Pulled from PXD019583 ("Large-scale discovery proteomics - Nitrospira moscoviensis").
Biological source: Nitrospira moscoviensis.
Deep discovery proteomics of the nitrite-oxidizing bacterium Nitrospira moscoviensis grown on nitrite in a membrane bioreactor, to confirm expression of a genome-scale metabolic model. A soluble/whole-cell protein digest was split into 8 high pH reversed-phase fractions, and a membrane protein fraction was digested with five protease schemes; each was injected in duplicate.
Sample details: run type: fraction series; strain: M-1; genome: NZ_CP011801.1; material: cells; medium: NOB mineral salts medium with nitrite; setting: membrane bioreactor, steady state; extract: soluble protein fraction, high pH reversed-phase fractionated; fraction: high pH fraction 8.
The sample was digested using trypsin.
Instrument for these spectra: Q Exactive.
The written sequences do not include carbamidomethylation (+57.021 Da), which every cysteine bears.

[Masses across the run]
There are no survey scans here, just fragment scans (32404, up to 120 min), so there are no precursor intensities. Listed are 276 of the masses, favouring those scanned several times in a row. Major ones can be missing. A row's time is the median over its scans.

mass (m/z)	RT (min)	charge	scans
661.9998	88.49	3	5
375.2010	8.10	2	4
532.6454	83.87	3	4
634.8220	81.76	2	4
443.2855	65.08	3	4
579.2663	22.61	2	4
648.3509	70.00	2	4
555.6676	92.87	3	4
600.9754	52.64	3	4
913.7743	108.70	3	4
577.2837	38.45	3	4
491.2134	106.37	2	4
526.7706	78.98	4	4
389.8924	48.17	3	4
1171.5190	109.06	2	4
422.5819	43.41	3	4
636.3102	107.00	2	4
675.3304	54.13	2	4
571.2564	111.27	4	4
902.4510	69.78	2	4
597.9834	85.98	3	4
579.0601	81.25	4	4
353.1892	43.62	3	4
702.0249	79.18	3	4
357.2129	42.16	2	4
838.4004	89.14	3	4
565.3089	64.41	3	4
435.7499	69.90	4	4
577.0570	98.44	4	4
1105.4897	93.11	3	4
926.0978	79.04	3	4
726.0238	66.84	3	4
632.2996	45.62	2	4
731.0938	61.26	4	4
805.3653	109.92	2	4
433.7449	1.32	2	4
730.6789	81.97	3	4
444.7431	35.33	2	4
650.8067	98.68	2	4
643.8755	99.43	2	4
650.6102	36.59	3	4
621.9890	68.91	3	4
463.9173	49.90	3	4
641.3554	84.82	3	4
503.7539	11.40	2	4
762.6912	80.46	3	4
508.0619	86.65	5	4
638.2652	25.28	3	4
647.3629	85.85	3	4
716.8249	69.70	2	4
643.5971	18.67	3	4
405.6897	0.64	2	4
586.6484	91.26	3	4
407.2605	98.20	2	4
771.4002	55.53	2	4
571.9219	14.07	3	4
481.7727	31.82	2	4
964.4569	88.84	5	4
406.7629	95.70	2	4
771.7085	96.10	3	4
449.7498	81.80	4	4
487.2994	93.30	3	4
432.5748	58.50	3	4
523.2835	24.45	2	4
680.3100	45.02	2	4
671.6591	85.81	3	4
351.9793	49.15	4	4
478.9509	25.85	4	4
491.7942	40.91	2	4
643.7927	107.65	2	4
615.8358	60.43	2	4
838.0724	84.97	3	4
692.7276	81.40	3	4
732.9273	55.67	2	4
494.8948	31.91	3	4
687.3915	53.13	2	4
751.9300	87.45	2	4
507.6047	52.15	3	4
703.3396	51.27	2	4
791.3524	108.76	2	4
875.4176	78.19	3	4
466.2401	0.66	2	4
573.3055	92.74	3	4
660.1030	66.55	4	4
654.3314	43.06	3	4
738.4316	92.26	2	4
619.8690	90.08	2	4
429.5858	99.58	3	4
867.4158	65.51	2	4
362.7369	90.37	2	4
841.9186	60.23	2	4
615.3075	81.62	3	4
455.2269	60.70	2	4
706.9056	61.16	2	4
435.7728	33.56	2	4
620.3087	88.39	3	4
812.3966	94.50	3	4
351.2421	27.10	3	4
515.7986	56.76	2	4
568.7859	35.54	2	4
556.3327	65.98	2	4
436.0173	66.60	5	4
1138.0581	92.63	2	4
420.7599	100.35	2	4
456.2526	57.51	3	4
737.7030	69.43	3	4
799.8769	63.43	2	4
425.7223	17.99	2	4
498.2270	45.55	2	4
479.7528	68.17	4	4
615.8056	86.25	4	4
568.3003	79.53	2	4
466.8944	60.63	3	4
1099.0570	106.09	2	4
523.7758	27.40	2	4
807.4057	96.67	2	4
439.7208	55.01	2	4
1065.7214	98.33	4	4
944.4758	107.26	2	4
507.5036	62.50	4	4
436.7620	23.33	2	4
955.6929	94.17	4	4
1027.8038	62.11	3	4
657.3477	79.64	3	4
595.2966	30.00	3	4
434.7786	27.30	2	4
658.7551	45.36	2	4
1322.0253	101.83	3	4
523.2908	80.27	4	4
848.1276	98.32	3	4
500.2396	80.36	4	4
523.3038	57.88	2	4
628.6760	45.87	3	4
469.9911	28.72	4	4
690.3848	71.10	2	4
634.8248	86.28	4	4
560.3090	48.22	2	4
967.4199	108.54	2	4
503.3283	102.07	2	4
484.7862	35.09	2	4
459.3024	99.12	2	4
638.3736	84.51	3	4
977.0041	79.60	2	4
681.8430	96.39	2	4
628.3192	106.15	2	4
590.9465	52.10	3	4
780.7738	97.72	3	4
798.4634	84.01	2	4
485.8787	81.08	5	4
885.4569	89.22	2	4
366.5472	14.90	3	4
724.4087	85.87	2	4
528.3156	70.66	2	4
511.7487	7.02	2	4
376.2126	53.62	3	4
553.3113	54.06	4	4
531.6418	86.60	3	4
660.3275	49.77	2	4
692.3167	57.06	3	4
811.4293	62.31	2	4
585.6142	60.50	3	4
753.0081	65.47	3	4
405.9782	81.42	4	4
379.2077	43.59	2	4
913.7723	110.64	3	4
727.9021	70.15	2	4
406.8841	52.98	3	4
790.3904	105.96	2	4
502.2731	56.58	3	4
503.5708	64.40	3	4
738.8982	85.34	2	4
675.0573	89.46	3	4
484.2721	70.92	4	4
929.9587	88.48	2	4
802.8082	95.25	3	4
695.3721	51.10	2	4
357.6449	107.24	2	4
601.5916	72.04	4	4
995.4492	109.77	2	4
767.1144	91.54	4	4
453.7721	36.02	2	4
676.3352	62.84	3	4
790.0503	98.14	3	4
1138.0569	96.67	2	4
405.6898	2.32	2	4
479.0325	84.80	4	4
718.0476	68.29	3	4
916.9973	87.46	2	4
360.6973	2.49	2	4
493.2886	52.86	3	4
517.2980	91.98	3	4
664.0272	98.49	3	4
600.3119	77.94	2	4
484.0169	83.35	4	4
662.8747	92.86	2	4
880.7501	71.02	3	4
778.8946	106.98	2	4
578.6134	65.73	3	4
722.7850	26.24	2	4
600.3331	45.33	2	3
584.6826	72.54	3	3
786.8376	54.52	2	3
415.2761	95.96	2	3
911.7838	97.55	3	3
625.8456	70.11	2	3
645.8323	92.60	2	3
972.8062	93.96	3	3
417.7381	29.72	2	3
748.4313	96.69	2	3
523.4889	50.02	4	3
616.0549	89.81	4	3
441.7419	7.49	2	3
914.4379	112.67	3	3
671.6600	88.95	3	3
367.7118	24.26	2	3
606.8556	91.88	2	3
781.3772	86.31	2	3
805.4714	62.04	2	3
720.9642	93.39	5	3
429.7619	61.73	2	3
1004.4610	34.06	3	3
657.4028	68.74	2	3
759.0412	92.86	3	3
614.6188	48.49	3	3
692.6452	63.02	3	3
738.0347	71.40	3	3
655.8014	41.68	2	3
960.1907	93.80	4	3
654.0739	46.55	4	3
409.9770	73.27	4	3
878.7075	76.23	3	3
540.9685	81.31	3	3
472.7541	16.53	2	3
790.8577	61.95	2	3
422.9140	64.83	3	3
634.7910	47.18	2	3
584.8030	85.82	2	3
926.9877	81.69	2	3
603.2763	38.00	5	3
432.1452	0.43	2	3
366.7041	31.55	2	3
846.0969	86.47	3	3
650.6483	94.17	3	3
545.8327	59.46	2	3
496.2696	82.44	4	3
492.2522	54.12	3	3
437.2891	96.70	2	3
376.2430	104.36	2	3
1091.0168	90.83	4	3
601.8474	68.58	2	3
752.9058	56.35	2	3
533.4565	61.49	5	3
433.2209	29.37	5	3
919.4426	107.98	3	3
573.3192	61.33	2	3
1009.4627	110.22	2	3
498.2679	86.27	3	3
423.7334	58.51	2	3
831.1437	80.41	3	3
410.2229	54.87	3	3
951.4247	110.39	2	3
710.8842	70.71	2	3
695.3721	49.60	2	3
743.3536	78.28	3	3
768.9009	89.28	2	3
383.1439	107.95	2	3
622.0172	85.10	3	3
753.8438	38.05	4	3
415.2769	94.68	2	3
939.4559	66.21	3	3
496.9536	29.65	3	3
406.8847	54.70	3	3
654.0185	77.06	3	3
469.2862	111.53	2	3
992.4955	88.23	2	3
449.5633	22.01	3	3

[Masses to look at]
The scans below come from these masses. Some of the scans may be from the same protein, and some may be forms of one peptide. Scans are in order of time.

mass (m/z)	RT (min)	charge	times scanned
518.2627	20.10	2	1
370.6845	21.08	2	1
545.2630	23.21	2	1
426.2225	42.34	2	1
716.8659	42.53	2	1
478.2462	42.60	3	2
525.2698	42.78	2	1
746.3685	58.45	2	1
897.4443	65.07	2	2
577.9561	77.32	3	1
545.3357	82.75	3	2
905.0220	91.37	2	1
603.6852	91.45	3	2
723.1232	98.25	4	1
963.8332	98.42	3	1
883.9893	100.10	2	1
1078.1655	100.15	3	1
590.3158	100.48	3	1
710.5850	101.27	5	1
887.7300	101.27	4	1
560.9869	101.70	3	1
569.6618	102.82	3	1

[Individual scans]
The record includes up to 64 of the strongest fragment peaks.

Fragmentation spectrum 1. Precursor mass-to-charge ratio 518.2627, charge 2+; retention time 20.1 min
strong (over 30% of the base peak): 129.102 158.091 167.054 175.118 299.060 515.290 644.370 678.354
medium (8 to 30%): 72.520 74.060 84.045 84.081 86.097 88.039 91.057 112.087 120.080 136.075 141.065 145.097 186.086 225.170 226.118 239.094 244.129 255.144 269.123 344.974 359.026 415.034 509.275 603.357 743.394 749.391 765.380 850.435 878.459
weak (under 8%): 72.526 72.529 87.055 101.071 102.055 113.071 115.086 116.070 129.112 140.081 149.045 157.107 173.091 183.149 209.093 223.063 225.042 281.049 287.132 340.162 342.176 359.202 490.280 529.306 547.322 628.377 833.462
Fragment assignments: a2 158.091 | y1 175.118 | y6 678.354 | y5 515.290 | b2 186.086 | b3-H2O 269.123 | y8 850.435 | y7 749.391 | Y immonium 136.075 | T immonium 74.060 | y2-NH3 255.144 | internal-ATA-H2O 226.118 | R-NH3 immonium 112.087 | internal-ATA 244.129 | y3 359.202 | y3-NH3 342.176 | b4-H2O 340.162 | b3 287.132 | y1-H2O 157.107 | R immonium 129.112 | a1 87.055
Possible identities:
* NATAYGVSPR, probability 0.99
From: NAD-dependent epimerase/dehydratase (NITMOv2_3409, A0A0K2GFS2)

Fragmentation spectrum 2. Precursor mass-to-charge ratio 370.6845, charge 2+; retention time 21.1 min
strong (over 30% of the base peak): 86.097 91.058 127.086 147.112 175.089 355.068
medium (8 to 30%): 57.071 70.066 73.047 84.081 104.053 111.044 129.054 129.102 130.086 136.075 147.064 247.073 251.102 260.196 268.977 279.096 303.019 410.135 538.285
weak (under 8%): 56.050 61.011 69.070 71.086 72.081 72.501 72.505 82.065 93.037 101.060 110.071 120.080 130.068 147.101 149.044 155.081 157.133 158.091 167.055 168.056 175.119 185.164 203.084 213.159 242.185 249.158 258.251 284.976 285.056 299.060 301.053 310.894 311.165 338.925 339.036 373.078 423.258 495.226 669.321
Fragment assignments: none made
Possible identities: unidentified

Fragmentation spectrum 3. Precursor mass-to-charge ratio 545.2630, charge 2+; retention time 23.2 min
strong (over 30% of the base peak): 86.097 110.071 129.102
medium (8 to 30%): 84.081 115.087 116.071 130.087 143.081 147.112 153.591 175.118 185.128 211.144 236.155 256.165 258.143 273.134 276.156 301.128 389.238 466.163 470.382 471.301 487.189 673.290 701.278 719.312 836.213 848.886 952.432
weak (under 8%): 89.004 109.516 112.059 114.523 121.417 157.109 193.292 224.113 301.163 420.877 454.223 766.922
Fragment assignments: L/I immonium 86.097 | H immonium 110.071 | y1-H2O 129.102 | y1 147.112 | b2 301.128 | a2 273.134 | K-NH3 immonium 84.081 | a6 673.290 | y2-H2O 258.143 | b6 701.278 | y3 389.238 | y1-NH3 130.087 | y2 276.156 | b4 487.189
Possible identities:
* HYADDVLEK, probability 0.99
From: Pyruvate carboxylase subunit B (pycB, A0A0K2G978)

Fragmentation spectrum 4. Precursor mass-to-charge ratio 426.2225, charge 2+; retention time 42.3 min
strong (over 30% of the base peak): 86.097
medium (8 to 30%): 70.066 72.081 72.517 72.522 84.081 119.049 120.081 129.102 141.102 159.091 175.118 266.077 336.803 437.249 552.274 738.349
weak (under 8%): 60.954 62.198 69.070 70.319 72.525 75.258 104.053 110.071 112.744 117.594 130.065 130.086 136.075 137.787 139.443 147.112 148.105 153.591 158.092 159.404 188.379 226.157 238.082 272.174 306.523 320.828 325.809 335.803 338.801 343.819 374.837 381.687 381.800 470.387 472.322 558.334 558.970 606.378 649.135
Fragment assignments: none made
Possible identities: unidentified

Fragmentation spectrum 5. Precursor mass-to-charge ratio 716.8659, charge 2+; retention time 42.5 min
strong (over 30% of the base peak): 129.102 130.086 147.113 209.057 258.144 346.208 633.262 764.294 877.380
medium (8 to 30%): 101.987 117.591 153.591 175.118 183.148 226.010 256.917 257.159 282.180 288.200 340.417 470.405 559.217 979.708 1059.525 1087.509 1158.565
Fragment assignments: b7 877.380 | y1-H2O 129.102 | b6 764.294 | y1 147.113 | y2-NH3 258.144 | y1-NH3 130.086 | b5 633.262 | y3 346.208 | a9 1059.525 | b10 1158.565 | internal-PIA 282.180 | y2-H2O 257.159 | b9 1087.509
Possible identities:
* MRTEDMLPIAQK, probability 0.99
From: Pyruvate carboxylase subunit B (pycB, A0A0K2G978)

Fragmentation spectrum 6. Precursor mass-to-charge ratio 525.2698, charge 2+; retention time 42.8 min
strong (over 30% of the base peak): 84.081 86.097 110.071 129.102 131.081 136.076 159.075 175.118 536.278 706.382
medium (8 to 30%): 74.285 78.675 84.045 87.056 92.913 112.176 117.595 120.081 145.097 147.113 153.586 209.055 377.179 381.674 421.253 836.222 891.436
Fragment assignments: a2 131.081 | L/I immonium 86.097 | b2 159.075 | y1 175.118 | y4 536.278 | y6 706.382 | y3 421.253 | N immonium 87.056 | F immonium 120.081
Possible identities:
* SAANGIDVFR, probability 0.99
From: Pyruvate carboxylase subunit B (pycB, A0A0K2G978)

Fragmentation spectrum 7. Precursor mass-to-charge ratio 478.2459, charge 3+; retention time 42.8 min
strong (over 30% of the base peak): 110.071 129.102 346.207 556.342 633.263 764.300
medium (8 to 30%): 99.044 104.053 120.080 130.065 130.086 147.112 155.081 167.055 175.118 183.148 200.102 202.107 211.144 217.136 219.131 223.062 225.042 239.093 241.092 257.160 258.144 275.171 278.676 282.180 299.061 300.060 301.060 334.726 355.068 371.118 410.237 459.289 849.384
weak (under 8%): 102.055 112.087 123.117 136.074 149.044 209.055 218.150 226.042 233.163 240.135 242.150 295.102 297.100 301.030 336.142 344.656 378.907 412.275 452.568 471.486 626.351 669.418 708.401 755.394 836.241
Same neutral mass as scan 5, at another charge and at about the same time. Shared peaks include scan 5's b5, b6, y1 and y3.
Fragment assignments: b5 633.263 | y5 556.342 | b6 764.300 | y1-H2O 129.102 | y3 346.207 | y1 147.112 | y5 2+ 278.676 | M immonium 104.053 | y4 459.289 | y2-NH3 258.144 | y1-NH3 130.086 | internal-PIAQ 410.237 | internal-PIA 282.180 | y2 275.171 | y2-H2O 257.160 | y6 669.418 | E immonium 102.055 | R-NH3 immonium 112.087
Possible identities:
* MRTEDMLPIAQK, probability 0.99
From: Pyruvate carboxylase subunit B (pycB, A0A0K2G978)

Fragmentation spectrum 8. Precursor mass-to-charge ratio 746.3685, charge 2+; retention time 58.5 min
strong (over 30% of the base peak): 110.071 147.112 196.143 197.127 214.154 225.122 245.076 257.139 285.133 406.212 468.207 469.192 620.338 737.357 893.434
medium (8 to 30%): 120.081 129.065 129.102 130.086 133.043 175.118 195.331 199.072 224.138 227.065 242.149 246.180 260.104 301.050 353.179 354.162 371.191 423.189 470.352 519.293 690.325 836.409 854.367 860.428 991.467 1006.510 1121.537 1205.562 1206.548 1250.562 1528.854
Fragment assignments: y8 893.434 | a2 214.154 | y3 406.212 | internal-ED 245.076 | y1 147.112 | b2-NH3 225.122 | y5 620.338 | b4-NH3 469.192 | b4-H2O 468.207 | precursor-H2O 2+ 737.357 | y10 1121.537 | b2 242.149 | internal-ED-H2O 227.065 | b2-H2O 224.138 | b3-NH3 354.162 | y11 1250.562 | y1-H2O 129.102 | y2 246.180 | y9 1006.510 | y1-NH3 130.086 | y4 519.293 | b3 371.191 | y7 836.409 | internal-CV 260.104 | C(cam) immonium 133.043 | b3-H2O 353.179
Possible identities:
* QLEDLGTDTLCVK, probability 0.99
From: Pyruvate carboxylase subunit B (pycB, A0A0K2G978)

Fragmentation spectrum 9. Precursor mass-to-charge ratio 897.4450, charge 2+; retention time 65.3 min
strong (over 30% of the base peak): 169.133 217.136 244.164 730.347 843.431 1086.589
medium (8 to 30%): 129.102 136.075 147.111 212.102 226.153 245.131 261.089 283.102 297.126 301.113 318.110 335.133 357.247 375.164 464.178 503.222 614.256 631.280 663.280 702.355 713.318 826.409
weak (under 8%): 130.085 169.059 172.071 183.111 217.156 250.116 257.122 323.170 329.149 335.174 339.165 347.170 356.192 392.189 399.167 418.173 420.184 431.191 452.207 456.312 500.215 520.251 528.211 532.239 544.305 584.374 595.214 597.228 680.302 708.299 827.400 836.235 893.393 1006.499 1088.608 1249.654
Fragment assignments: y2 244.164 | a2 217.136 | internal-PNYQQV 730.347 | y9 1086.589 | internal-PNYQQ 631.280 | internal-PNYQ 503.222 | b2 245.131 | internal-EGN 301.113 | y1-H2O 129.102 | internal-EGN-H2O 283.102 | y3 357.247 | Y immonium 136.075 | y2-H2O 226.153 | internal-NYP 375.164 | y1 147.111 | internal-MEG 318.110 | internal-GNY 335.133 | internal-EGNY 464.178 | b5-NH3 528.211 | b6 708.299 | y5 584.374 | internal-YQQ 420.184 | y1-NH3 130.085 | internal-QQV 356.192 | y4 456.312 | b4 431.191 | a6 680.302 | y10 1249.654
Possible identities:
* LMEGNYPNYQQVIPK, probability 0.99
From: Beta sliding clamp (dnaN, A0A0K2G663)

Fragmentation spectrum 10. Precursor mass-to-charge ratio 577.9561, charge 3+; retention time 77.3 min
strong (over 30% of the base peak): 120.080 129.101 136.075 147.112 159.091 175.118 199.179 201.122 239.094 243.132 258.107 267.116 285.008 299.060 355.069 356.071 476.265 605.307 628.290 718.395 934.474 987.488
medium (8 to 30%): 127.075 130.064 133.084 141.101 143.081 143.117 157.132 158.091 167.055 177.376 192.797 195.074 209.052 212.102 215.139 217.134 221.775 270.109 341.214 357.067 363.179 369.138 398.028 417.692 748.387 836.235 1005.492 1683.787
Fragment assignments: y1 175.118 | y6 718.395 | y4 476.265 | y5 605.307 | b6 628.290 | b2 258.107 | y9-H2O 987.488 | y8 934.474 | y3 363.179 | y9 1005.492 | b4-NH3 369.138 | y1-NH3 158.091
Possible identities:
* QEGAEIVATDLEIGMR, probability 0.99
From: Beta sliding clamp (dnaN, A0A0K2G663)

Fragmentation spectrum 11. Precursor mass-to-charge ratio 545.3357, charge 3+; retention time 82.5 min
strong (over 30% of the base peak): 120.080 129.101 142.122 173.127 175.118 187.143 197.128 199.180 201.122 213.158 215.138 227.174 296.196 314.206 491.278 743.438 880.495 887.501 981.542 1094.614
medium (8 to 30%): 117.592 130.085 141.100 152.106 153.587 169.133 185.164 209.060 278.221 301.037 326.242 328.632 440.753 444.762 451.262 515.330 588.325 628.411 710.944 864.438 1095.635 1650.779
Fragment assignments: internal-TV-CO 173.127 | y8 981.542 | internal-LL-CO 199.180 | a2 187.143 | internal-VL 213.158 | internal-TV 201.122 | y1 175.118 | y6 743.438 | y8 2+ 491.278 | internal-LL 227.174 | b3 314.206 | b2 215.138 | b2-H2O 197.128 | y7 880.495 | b3-H2O 296.196 | y7 2+ 440.753 | internal-VL-CO 185.164 | internal-VLL 326.242 | y4 515.330 | y5 628.411
Possible identities:
* LTVLLITHDINLIR, probability 0.99
From: Manganese transport system, ATPase component (mntB, A0A0K2G809)

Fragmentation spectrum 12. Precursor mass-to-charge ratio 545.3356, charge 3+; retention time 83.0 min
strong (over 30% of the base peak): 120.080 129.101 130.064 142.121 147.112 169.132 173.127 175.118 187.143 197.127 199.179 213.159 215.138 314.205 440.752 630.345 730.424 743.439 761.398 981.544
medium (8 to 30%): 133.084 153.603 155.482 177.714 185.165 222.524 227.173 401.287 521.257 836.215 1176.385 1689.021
Same precursor as scan 11 and at about the same time. The peaks in common include that scan's b2, b3, y1, y6, y7 2+ and y8.
Fragment assignments: y1 175.118 | a2 187.143 | b2-H2O 197.127 | y6 743.439 | y8 981.544 | y7 2+ 440.752 | b2 215.138 | b3 314.205 | y3 401.287
Possible identities:
* LTVLLITHDINLIR, probability 0.99
From: Manganese transport system, ATPase component (mntB, A0A0K2G809)

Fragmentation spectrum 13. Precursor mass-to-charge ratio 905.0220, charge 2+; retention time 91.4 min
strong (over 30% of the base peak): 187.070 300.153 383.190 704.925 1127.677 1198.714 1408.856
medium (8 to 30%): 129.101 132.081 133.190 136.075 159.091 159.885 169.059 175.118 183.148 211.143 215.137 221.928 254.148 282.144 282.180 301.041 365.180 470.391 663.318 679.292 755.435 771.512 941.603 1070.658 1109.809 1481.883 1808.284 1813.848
Fragment assignments: y13 1408.856 | y11 1198.714 | y10 1127.677 | y13 2+ 704.925 | b2 187.070 | b4-H2O 383.190 | b3 300.153 | y8 941.603 | internal-PL-CO 183.148 | internal-PLA 282.180 | y6 771.512 | internal-PL 211.143 | b3-H2O 282.144 | b2-H2O 169.059 | y1-H2O 129.101 | y9 1070.658 | internal-LT 215.137
Possible identities:
* EGLTPLAGEGLLELIRK, probability 0.99
From: Beta sliding clamp (dnaN, A0A0K2G663)

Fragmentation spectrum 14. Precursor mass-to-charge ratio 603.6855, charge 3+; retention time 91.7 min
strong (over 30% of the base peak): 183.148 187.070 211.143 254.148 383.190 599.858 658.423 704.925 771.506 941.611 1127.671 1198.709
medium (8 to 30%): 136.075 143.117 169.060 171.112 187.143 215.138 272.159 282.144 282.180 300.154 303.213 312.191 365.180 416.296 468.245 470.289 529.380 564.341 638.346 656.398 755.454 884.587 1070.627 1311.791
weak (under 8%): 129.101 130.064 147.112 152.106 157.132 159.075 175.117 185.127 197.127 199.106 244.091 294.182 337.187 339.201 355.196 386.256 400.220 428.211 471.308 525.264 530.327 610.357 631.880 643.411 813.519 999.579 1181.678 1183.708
Same neutral mass as scan 13, at another charge and at about the same time. Shared peaks include that scan's b2, b3, y6, y8, y10, y11 and y13 2+.
Fragment assignments: internal-PL-CO 183.148 | y11 1198.709 | internal-PL 211.143 | y13 2+ 704.925 | b2 187.070 | y5 658.423 | y6 771.506 | y8 941.611 | y10 1127.671 | b4-H2O 383.190 | y11 2+ 599.858 | y4 529.380 | internal-LT 215.138 | internal-PLA 282.180 | b2-H2O 169.060 | b3-H2O 282.144 | y12 1311.791 | y12 2+ 656.398 | internal-LT-CO 187.143 | y3 416.296 | a3 272.159 | y2 303.213 | internal-GL 171.112 | y10 2+ 564.341 | b3 300.154 | y7 884.587 | internal-GL-CO 143.117 | internal-LTP 312.191 | internal-PLAGE 468.245 | y14 2+ 755.454 | internal-LT-H2O 197.127 | y6 2+ 386.256 | internal-LA-CO 157.132 | y8 2+ 471.308 | y1-H2O 129.101 | internal-PLAG 339.201 | a2 159.075 | internal-LA 185.127 | y1 147.112 | internal-TP 199.106 | y11-NH3 1181.678 | internal-PLAGEG 525.264 | internal-LTP-H2O 294.182 | internal-GEG 244.091
Possible identities:
* EGLTPLAGEGLLELIRK, probability 0.99
From: Beta sliding clamp (dnaN, A0A0K2G663)

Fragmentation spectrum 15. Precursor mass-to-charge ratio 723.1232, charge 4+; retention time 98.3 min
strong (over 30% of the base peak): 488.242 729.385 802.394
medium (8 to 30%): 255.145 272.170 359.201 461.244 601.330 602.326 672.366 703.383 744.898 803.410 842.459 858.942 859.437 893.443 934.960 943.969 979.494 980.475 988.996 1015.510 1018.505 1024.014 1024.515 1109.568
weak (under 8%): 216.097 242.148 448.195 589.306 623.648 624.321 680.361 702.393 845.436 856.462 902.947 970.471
Fragment assignments: y7 729.385 | b14 2+ 802.394 | y4 488.242 | y3 359.201 | b15 2+ 13C 859.437 | b17-H2O 2+ 943.969 | y5 601.330 | b18-H2O 2+ 979.494 | y6 672.366 | b19 2+ 13C 1024.515 | b15 2+ 858.942 | b16-H2O 2+ 893.443 | y2 272.170 | b19 2+ 1024.014 | b10 1109.568 | y8 842.459 | b19-NH3 2+ 1015.510 | y2-NH3 255.145 | b12 2+ 680.361 | internal-AIG 242.148
Possible identities:
* SDGTPWRPIVHIEDISTAAIGALESPR isolated at M+1, probability 0.35
From: NAD-dependent epimerase/dehydratase (NITMOv2_3409, A0A0K2GFS2), if the peptide is right

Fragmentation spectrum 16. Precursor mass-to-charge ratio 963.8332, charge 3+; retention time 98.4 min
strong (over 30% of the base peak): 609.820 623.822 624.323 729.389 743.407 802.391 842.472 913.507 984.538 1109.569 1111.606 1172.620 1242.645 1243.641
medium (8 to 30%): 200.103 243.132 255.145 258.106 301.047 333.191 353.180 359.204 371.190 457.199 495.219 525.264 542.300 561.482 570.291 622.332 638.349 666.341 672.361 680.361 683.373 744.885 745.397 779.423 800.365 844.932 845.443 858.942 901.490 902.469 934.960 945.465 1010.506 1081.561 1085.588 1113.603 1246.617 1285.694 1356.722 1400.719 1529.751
Fragment assignments: b14 2+ 802.391 | y12 1172.620 | b10 1109.569 | y7 729.389 | y9 913.507 | b11 2+ 13C 624.323 | y10 984.538 | b11 2+ 623.822 | y8 842.472 | y11 1085.588 | y3 359.204 | internal-HIED 495.219 | b13 2+ 744.885 | y15 1529.751 | y14 1400.719 | b9 1010.506 | internal-GALE 371.190 | b15 2+ 858.942 | b12 2+ 680.361 | y13 1285.694 | b11 1246.617 | b7 800.365 | b16 2+ 902.469 | internal-IE 243.132 | y2-NH3 255.145 | y6 672.361
Possible identities:
* SDGTPWRPIVHIEDISTAAIGALESPR isolated at M+1, probability 0.99
From: NAD-dependent epimerase/dehydratase (NITMOv2_3409, A0A0K2GFS2)

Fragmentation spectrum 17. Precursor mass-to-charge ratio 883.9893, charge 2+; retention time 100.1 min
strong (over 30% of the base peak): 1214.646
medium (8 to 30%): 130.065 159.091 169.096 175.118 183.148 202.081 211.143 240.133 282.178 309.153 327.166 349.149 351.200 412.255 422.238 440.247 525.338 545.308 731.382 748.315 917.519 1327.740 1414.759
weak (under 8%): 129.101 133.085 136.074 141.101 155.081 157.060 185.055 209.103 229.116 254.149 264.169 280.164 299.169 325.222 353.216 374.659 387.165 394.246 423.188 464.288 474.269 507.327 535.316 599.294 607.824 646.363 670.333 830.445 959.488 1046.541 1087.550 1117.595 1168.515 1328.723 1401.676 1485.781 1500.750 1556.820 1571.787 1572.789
Fragment assignments: y11 1214.646 | internal-PAA 240.133 | internal-PA 169.096 | b5-H2O 422.238 | y1 175.118 | b5 440.247 | W immonium 159.091 | b2 211.143 | y13 1414.759 | a2 183.148 | internal-PAAS 327.166 | b3 282.178 | y4 545.308 | a5 412.255 | y8 917.519 | y12 1327.740 | internal-PA-CO 141.101 | b4 353.216 | a4 325.222 | y15 1556.820 | y9 1046.541 | y14 1485.781 | y10 1117.595 | b3-H2O 264.169 | b6-H2O 535.316 | y11 2+ 607.824 | y5 646.363
Possible identities:
* LPAASLPAESAITAWLR, probability 0.99
From: Tetratricopeptide repeat protein (NITMOv2_1818, A0A0K2GBB6)
Probable second peptide in the scan: SNFMAYNIHAVWQQEVWAAVER/3 at m/z 883.76, with b2 202.081 | b3 349.149 | y6 731.382 | y7 830.445 | y8 959.488 | y9 1087.550 | y11 1401.676 | y12 1500.750 | y13 1571.787

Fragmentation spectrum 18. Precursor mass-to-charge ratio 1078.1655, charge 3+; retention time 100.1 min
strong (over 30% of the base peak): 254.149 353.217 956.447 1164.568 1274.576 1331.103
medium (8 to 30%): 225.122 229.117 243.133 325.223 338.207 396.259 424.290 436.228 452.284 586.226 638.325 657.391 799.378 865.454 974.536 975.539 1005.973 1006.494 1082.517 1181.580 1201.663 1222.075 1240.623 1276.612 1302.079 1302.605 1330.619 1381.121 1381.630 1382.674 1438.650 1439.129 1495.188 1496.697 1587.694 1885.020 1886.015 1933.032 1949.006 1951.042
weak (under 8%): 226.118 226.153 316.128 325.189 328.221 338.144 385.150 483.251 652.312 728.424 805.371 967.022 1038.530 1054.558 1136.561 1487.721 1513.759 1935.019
Fragment assignments: y18 2+ 956.447 | y12 1274.576 | y22 2+ 1164.568 | b2 243.133 | y26 2+ 13C 1381.630 | y25 2+ 1330.619 | y19 2+ 1005.973 | y15 1587.694 | y27 2+ 1438.650 | internal-PARPTD 638.325 | y26 2+ 1381.121 | b12-H2O 1302.605 | y7 799.378 | y4 436.228 | y24 2+ 1302.079 | y23 2+ 1222.075 | internal-LD 229.117 | b3-H2O 338.207 | y28 2+ 1495.188 | b2-H2O 225.122 | a3 328.221 | y6 652.312
Possible identities:
* ELLDTGCDGIFVPARPTDGFAAEFSEGGFR isolated at M+1, probability 0.90
From: Tetratricopeptide repeat protein (NITMOv2_1818, A0A0K2GBB6)

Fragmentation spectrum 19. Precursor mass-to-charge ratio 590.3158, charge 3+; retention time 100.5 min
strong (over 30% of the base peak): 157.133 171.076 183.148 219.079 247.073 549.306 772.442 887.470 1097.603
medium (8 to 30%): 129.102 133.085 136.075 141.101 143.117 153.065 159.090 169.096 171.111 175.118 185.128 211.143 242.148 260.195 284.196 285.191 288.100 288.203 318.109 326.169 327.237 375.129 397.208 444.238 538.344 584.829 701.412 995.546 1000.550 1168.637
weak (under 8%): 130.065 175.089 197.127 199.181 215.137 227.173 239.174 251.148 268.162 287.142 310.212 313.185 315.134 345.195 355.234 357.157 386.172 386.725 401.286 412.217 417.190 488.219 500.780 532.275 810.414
Fragment assignments: a2 219.079 | y9 1097.603 | internal-LA-CO 157.133 | y7 887.470 | y9 2+ 549.306 | b2 247.073 | y6 772.442 | internal-PL-CO 183.148 | internal-GLL 284.196 | internal-AGL 242.148 | internal-LA 185.128 | y8 1000.550 | y4 538.344 | y1 175.118 | internal-PLD 326.169 | b4 375.129 | Y immonium 136.075 | y5 701.412 | b3 318.109 | internal-PL 211.143 | internal-GL 171.111 | y10 2+ 584.829 | y10 1168.637 | internal-AP-CO 141.101 | internal-AP 169.096 | internal-GL-CO 143.117 | internal-APLD 397.208 | y2 288.203 | y7 2+ 444.238 | y8 2+ 500.780 | b5 488.219 | y3 401.286 | internal-AGLL 355.234 | internal-LL-CO 199.181 | y6 2+ 386.725 | internal-LL 227.173 | internal-HL 251.148
Possible identities:
* DMAGLLAPLDAYHLIR, probability 0.99
From: Pyruvate carboxylase subunit B (pycB, A0A0K2G978)

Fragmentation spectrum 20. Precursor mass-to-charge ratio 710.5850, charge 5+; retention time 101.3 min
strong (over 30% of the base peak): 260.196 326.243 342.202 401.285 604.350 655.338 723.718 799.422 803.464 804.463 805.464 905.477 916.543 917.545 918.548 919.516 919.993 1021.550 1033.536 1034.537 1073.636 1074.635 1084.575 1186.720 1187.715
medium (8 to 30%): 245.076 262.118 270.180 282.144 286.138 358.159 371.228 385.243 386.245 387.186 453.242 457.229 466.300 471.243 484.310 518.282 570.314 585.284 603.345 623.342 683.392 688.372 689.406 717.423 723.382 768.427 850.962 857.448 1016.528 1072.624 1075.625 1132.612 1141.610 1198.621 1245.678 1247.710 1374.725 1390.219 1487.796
Fragment assignments: b10-H2O 1021.550 | y7 905.477 | internal-ILD 342.202 | b3 326.243 | y5 655.338 | y18 2+ 1084.575 | y18 3+ 13C 723.718 | y2 260.196 | y8 13C 1034.537 | y20 3+ 799.422 | y8 1033.536 | y3-H2O 371.228 | internal-TGLD 387.186 | y6 768.427 | y9 1132.612 | internal-GLD 286.138 | internal-ILDE 471.243 | internal-LDE 358.159 | y4 518.282 | y8-NH3 1016.528 | y20 2+ 1198.621 | y18 3+ 723.382 | y10 1245.678 | y14 2+ 850.962 | y7 2+ 453.242 | y10 2+ 623.342 | internal-PTTGLD 585.284 | b6 683.392 | y11 1374.725 | y12 1487.796
Possible identities:
* VLILDEPTTGLDITTQHNVIELVQHLHEELK isolated at M+1, probability 0.95
From: Manganese transport system, ATPase component (mntB, A0A0K2G809)

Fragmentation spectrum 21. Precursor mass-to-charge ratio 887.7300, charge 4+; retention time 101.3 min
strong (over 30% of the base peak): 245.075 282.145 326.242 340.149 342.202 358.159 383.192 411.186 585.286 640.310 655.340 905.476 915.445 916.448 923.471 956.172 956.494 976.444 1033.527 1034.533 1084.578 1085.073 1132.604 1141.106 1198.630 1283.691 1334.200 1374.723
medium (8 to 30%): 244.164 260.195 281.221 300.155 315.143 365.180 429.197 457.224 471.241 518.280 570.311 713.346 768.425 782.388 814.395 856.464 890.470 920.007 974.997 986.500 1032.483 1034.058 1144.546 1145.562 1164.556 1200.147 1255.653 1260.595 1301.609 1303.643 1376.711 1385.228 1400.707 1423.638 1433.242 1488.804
Fragment assignments: internal-LDE-H2O 340.149 | b3 326.242 | y18 2+ 13C 1085.073 | internal-LDE 358.159 | internal-ILD 342.202 | y8 13C 1034.533 | y20 2+ 1198.630 | y18 2+ 1084.578 | y19 2+ 1141.106 | y22 2+ 1283.691 | internal-PTTGLD 585.286 | y7 905.476 | y5 655.340 | y8 1033.527 | y9 1132.604 | y23 2+ 1334.200 | internal-PTT-H2O 282.145 | y11 1374.723 | y24 3+ 923.471 | y25 2+ 1433.242 | y2 260.195 | internal-EPTT 429.197 | internal-ILDE 471.241 | y26-H2O 2+ 1488.804 | y4 518.280 | y17 2+ 1034.058 | y16-NH3 2+ 974.997 | y6 768.425 | internal-PTT 300.155 | b22-NH3 2+ 1200.147
Possible identities:
* VLILDEPTTGLDITTQHNVIELVQHLHEELK, probability 0.99
From: Manganese transport system, ATPase component (mntB, A0A0K2G809)

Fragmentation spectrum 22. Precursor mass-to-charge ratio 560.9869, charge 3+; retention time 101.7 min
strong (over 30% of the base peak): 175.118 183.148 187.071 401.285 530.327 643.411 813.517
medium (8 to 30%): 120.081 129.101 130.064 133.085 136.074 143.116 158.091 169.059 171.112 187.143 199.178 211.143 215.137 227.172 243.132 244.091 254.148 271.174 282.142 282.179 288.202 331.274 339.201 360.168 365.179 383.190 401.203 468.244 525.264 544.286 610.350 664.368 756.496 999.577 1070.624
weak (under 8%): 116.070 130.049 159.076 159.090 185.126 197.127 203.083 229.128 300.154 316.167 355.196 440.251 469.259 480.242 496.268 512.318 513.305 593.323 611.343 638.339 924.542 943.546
Compared with scan 13, the neutral mass is about 128.09 Da lighter. Shared peaks include that scan's b2 and b3. Moved by the same mass: that scan's y6 to 643.411 (y5 here), y8 to 813.517 (y7 here), y10 to 999.577 (y9 here), y11 to 1070.624 (y10 here).
Fragment assignments: y5 643.411 | y4 530.327 | y1 175.118 | y7 813.517 | y3 401.285 | internal-PL-CO 183.148 | b2 187.071 | b4-H2O 383.190 | internal-PL 211.143 | y10 1070.624 | y2 288.202 | internal-LE 243.132 | y9 999.577 | internal-LT 215.137 | internal-GL-CO 143.116 | y2-NH3 271.174 | y1-NH3 158.091 | internal-GL 171.112 | internal-PLAGE 468.244 | internal-PLA 282.179 | internal-GEG 244.091 | b4 401.203 | internal-PLAGEG 525.264 | b3-H2O 282.142 | y6 756.496 | b7-H2O 664.368 | b2-H2O 169.059 | internal-PLAG 339.201 | internal-LT-CO 187.143 | a2 159.076 | b6 611.343 | internal-LT-H2O 197.127 | b3 300.154 | b5-H2O 480.242 | y8-H2O 924.542 | y4-NH3 513.305 | y4-H2O 512.318 | internal-LA 185.126 | b6-H2O 593.323
Possible identities:
* EGLTPLAGEGLLELIR, probability 0.99
From: Beta sliding clamp (dnaN, A0A0K2G663)

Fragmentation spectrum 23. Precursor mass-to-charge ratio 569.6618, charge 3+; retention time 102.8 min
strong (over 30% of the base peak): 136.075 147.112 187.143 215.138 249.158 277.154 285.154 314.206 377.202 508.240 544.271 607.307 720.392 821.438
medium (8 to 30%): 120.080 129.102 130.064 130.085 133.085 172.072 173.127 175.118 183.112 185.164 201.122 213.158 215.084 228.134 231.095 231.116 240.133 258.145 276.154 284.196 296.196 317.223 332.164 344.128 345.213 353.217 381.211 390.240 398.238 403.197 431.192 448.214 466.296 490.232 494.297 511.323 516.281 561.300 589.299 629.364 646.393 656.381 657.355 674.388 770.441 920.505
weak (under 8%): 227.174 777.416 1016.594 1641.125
Fragment assignments: Y immonium 136.075 | a2 249.158 | y7 821.438 | y5 607.307 | y4 508.240 | y3 377.202 | internal-LNG 285.154 | internal-TL-CO 187.143 | y1 147.112 | internal-TL 215.138 | y6 720.392 | b2 277.154 | b5-NH3 544.271 | internal-LVT 314.206 | internal-ILNG 398.238 | internal-LV-CO 185.164 | b5 561.300 | y2 276.154 | y1-H2O 129.102 | y2-H2O 258.145 | b6-NH3 657.355 | y8 920.505 | internal-LV 213.158 | y1-NH3 130.085 | y4-H2O 490.232 | b6 674.388 | internal-LVT-H2O 296.196 | internal-VT-CO 173.127 | internal-VT 201.122 | internal-NG 172.072 | internal-VT-H2O 183.112 | b3 390.240 | internal-TE 231.095 | internal-LN 228.134 | a6 646.393 | b7-NH3 770.441 | internal-GLL 284.196 | internal-VM 231.116 | internal-VMT 332.164 | y5-H2O 589.299 | b6-H2O 656.381 | internal-IL 227.174
Possible identities:
* YILNGLLVTLVMTEK, probability 0.99
From: Beta sliding clamp (dnaN, A0A0K2G663)

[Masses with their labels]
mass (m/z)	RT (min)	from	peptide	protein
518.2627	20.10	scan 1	NATAYGVSPR	NAD-dependent epimerase/dehydratase (A0A0K2GFS2)
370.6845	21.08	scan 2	no label	-
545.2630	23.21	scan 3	HYADDVLEK	pycB
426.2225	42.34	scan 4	no label	-
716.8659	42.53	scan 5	MRTEDMLPIAQK	pycB
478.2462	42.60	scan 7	MRTEDMLPIAQK	pycB
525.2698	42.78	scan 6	SAANGIDVFR	pycB
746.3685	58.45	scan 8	QLEDLGTDTLCVK	pycB
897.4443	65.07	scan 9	LMEGNYPNYQQVIPK	dnaN
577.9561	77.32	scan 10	QEGAEIVATDLEIGMR	dnaN
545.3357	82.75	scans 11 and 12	LTVLLITHDINLIR	mntB
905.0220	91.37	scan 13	EGLTPLAGEGLLELIRK	dnaN
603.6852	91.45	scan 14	EGLTPLAGEGLLELIRK	dnaN
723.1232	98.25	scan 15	SDGTPWRPIVHIEDISTAAIGALESPR isolated at M+1 (only a guess)	NAD-dependent epimerase/dehydratase (A0A0K2GFS2), if the peptide is right
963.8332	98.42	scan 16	SDGTPWRPIVHIEDISTAAIGALESPR isolated at M+1	NAD-dependent epimerase/dehydratase (A0A0K2GFS2)
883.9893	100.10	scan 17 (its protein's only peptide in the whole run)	LPAASLPAESAITAWLR	Tetratricopeptide repeat protein (A0A0K2GBB6) (rests on one peptide)
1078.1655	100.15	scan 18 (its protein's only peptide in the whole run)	ELLDTGCDGIFVPARPTDGFAAEFSEGGFR isolated at M+1	Tetratricopeptide repeat protein (A0A0K2GBB6) (rests on one peptide)
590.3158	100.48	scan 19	DMAGLLAPLDAYHLIR	pycB
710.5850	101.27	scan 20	VLILDEPTTGLDITTQHNVIELVQHLHEELK isolated at M+1	mntB
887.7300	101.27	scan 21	VLILDEPTTGLDITTQHNVIELVQHLHEELK	mntB
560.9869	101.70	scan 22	EGLTPLAGEGLLELIR	dnaN
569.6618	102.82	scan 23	YILNGLLVTLVMTEK	dnaN

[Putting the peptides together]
- Scans 1 and 16: 2 peptides of NAD-dependent epimerase/dehydratase (NITMOv2_3409, A0A0K2GFS2). These scans cover residues 165-174 and 198-224 of its 342 residues. Scan 15 may belong here too.
- Scans 3, 5, 6, 7, 8 and 19: 5 peptides of Pyruvate carboxylase subunit B (pycB, A0A0K2G978). These scans cover residues 64-75, 133-141, 146-155 and 203-231 of its 651 residues.
- Scans 9, 10, 13, 14, 22 and 23: 5 peptides of Beta sliding clamp (dnaN, A0A0K2G663). These scans cover residues 39-54, 124-140, 152-166 and 245-259 of its 375 residues.
- Scans 11, 12, 20 and 21: 2 peptides of Manganese transport system, ATPase component (mntB, A0A0K2G809). These scans cover residues 167-211 of its 265 residues.
- Scans 17 and 18: 2 peptides of Tetratricopeptide repeat protein (NITMOv2_1818, A0A0K2GBB6). These scans cover residues 173-189 and 282-311 of its 479 residues.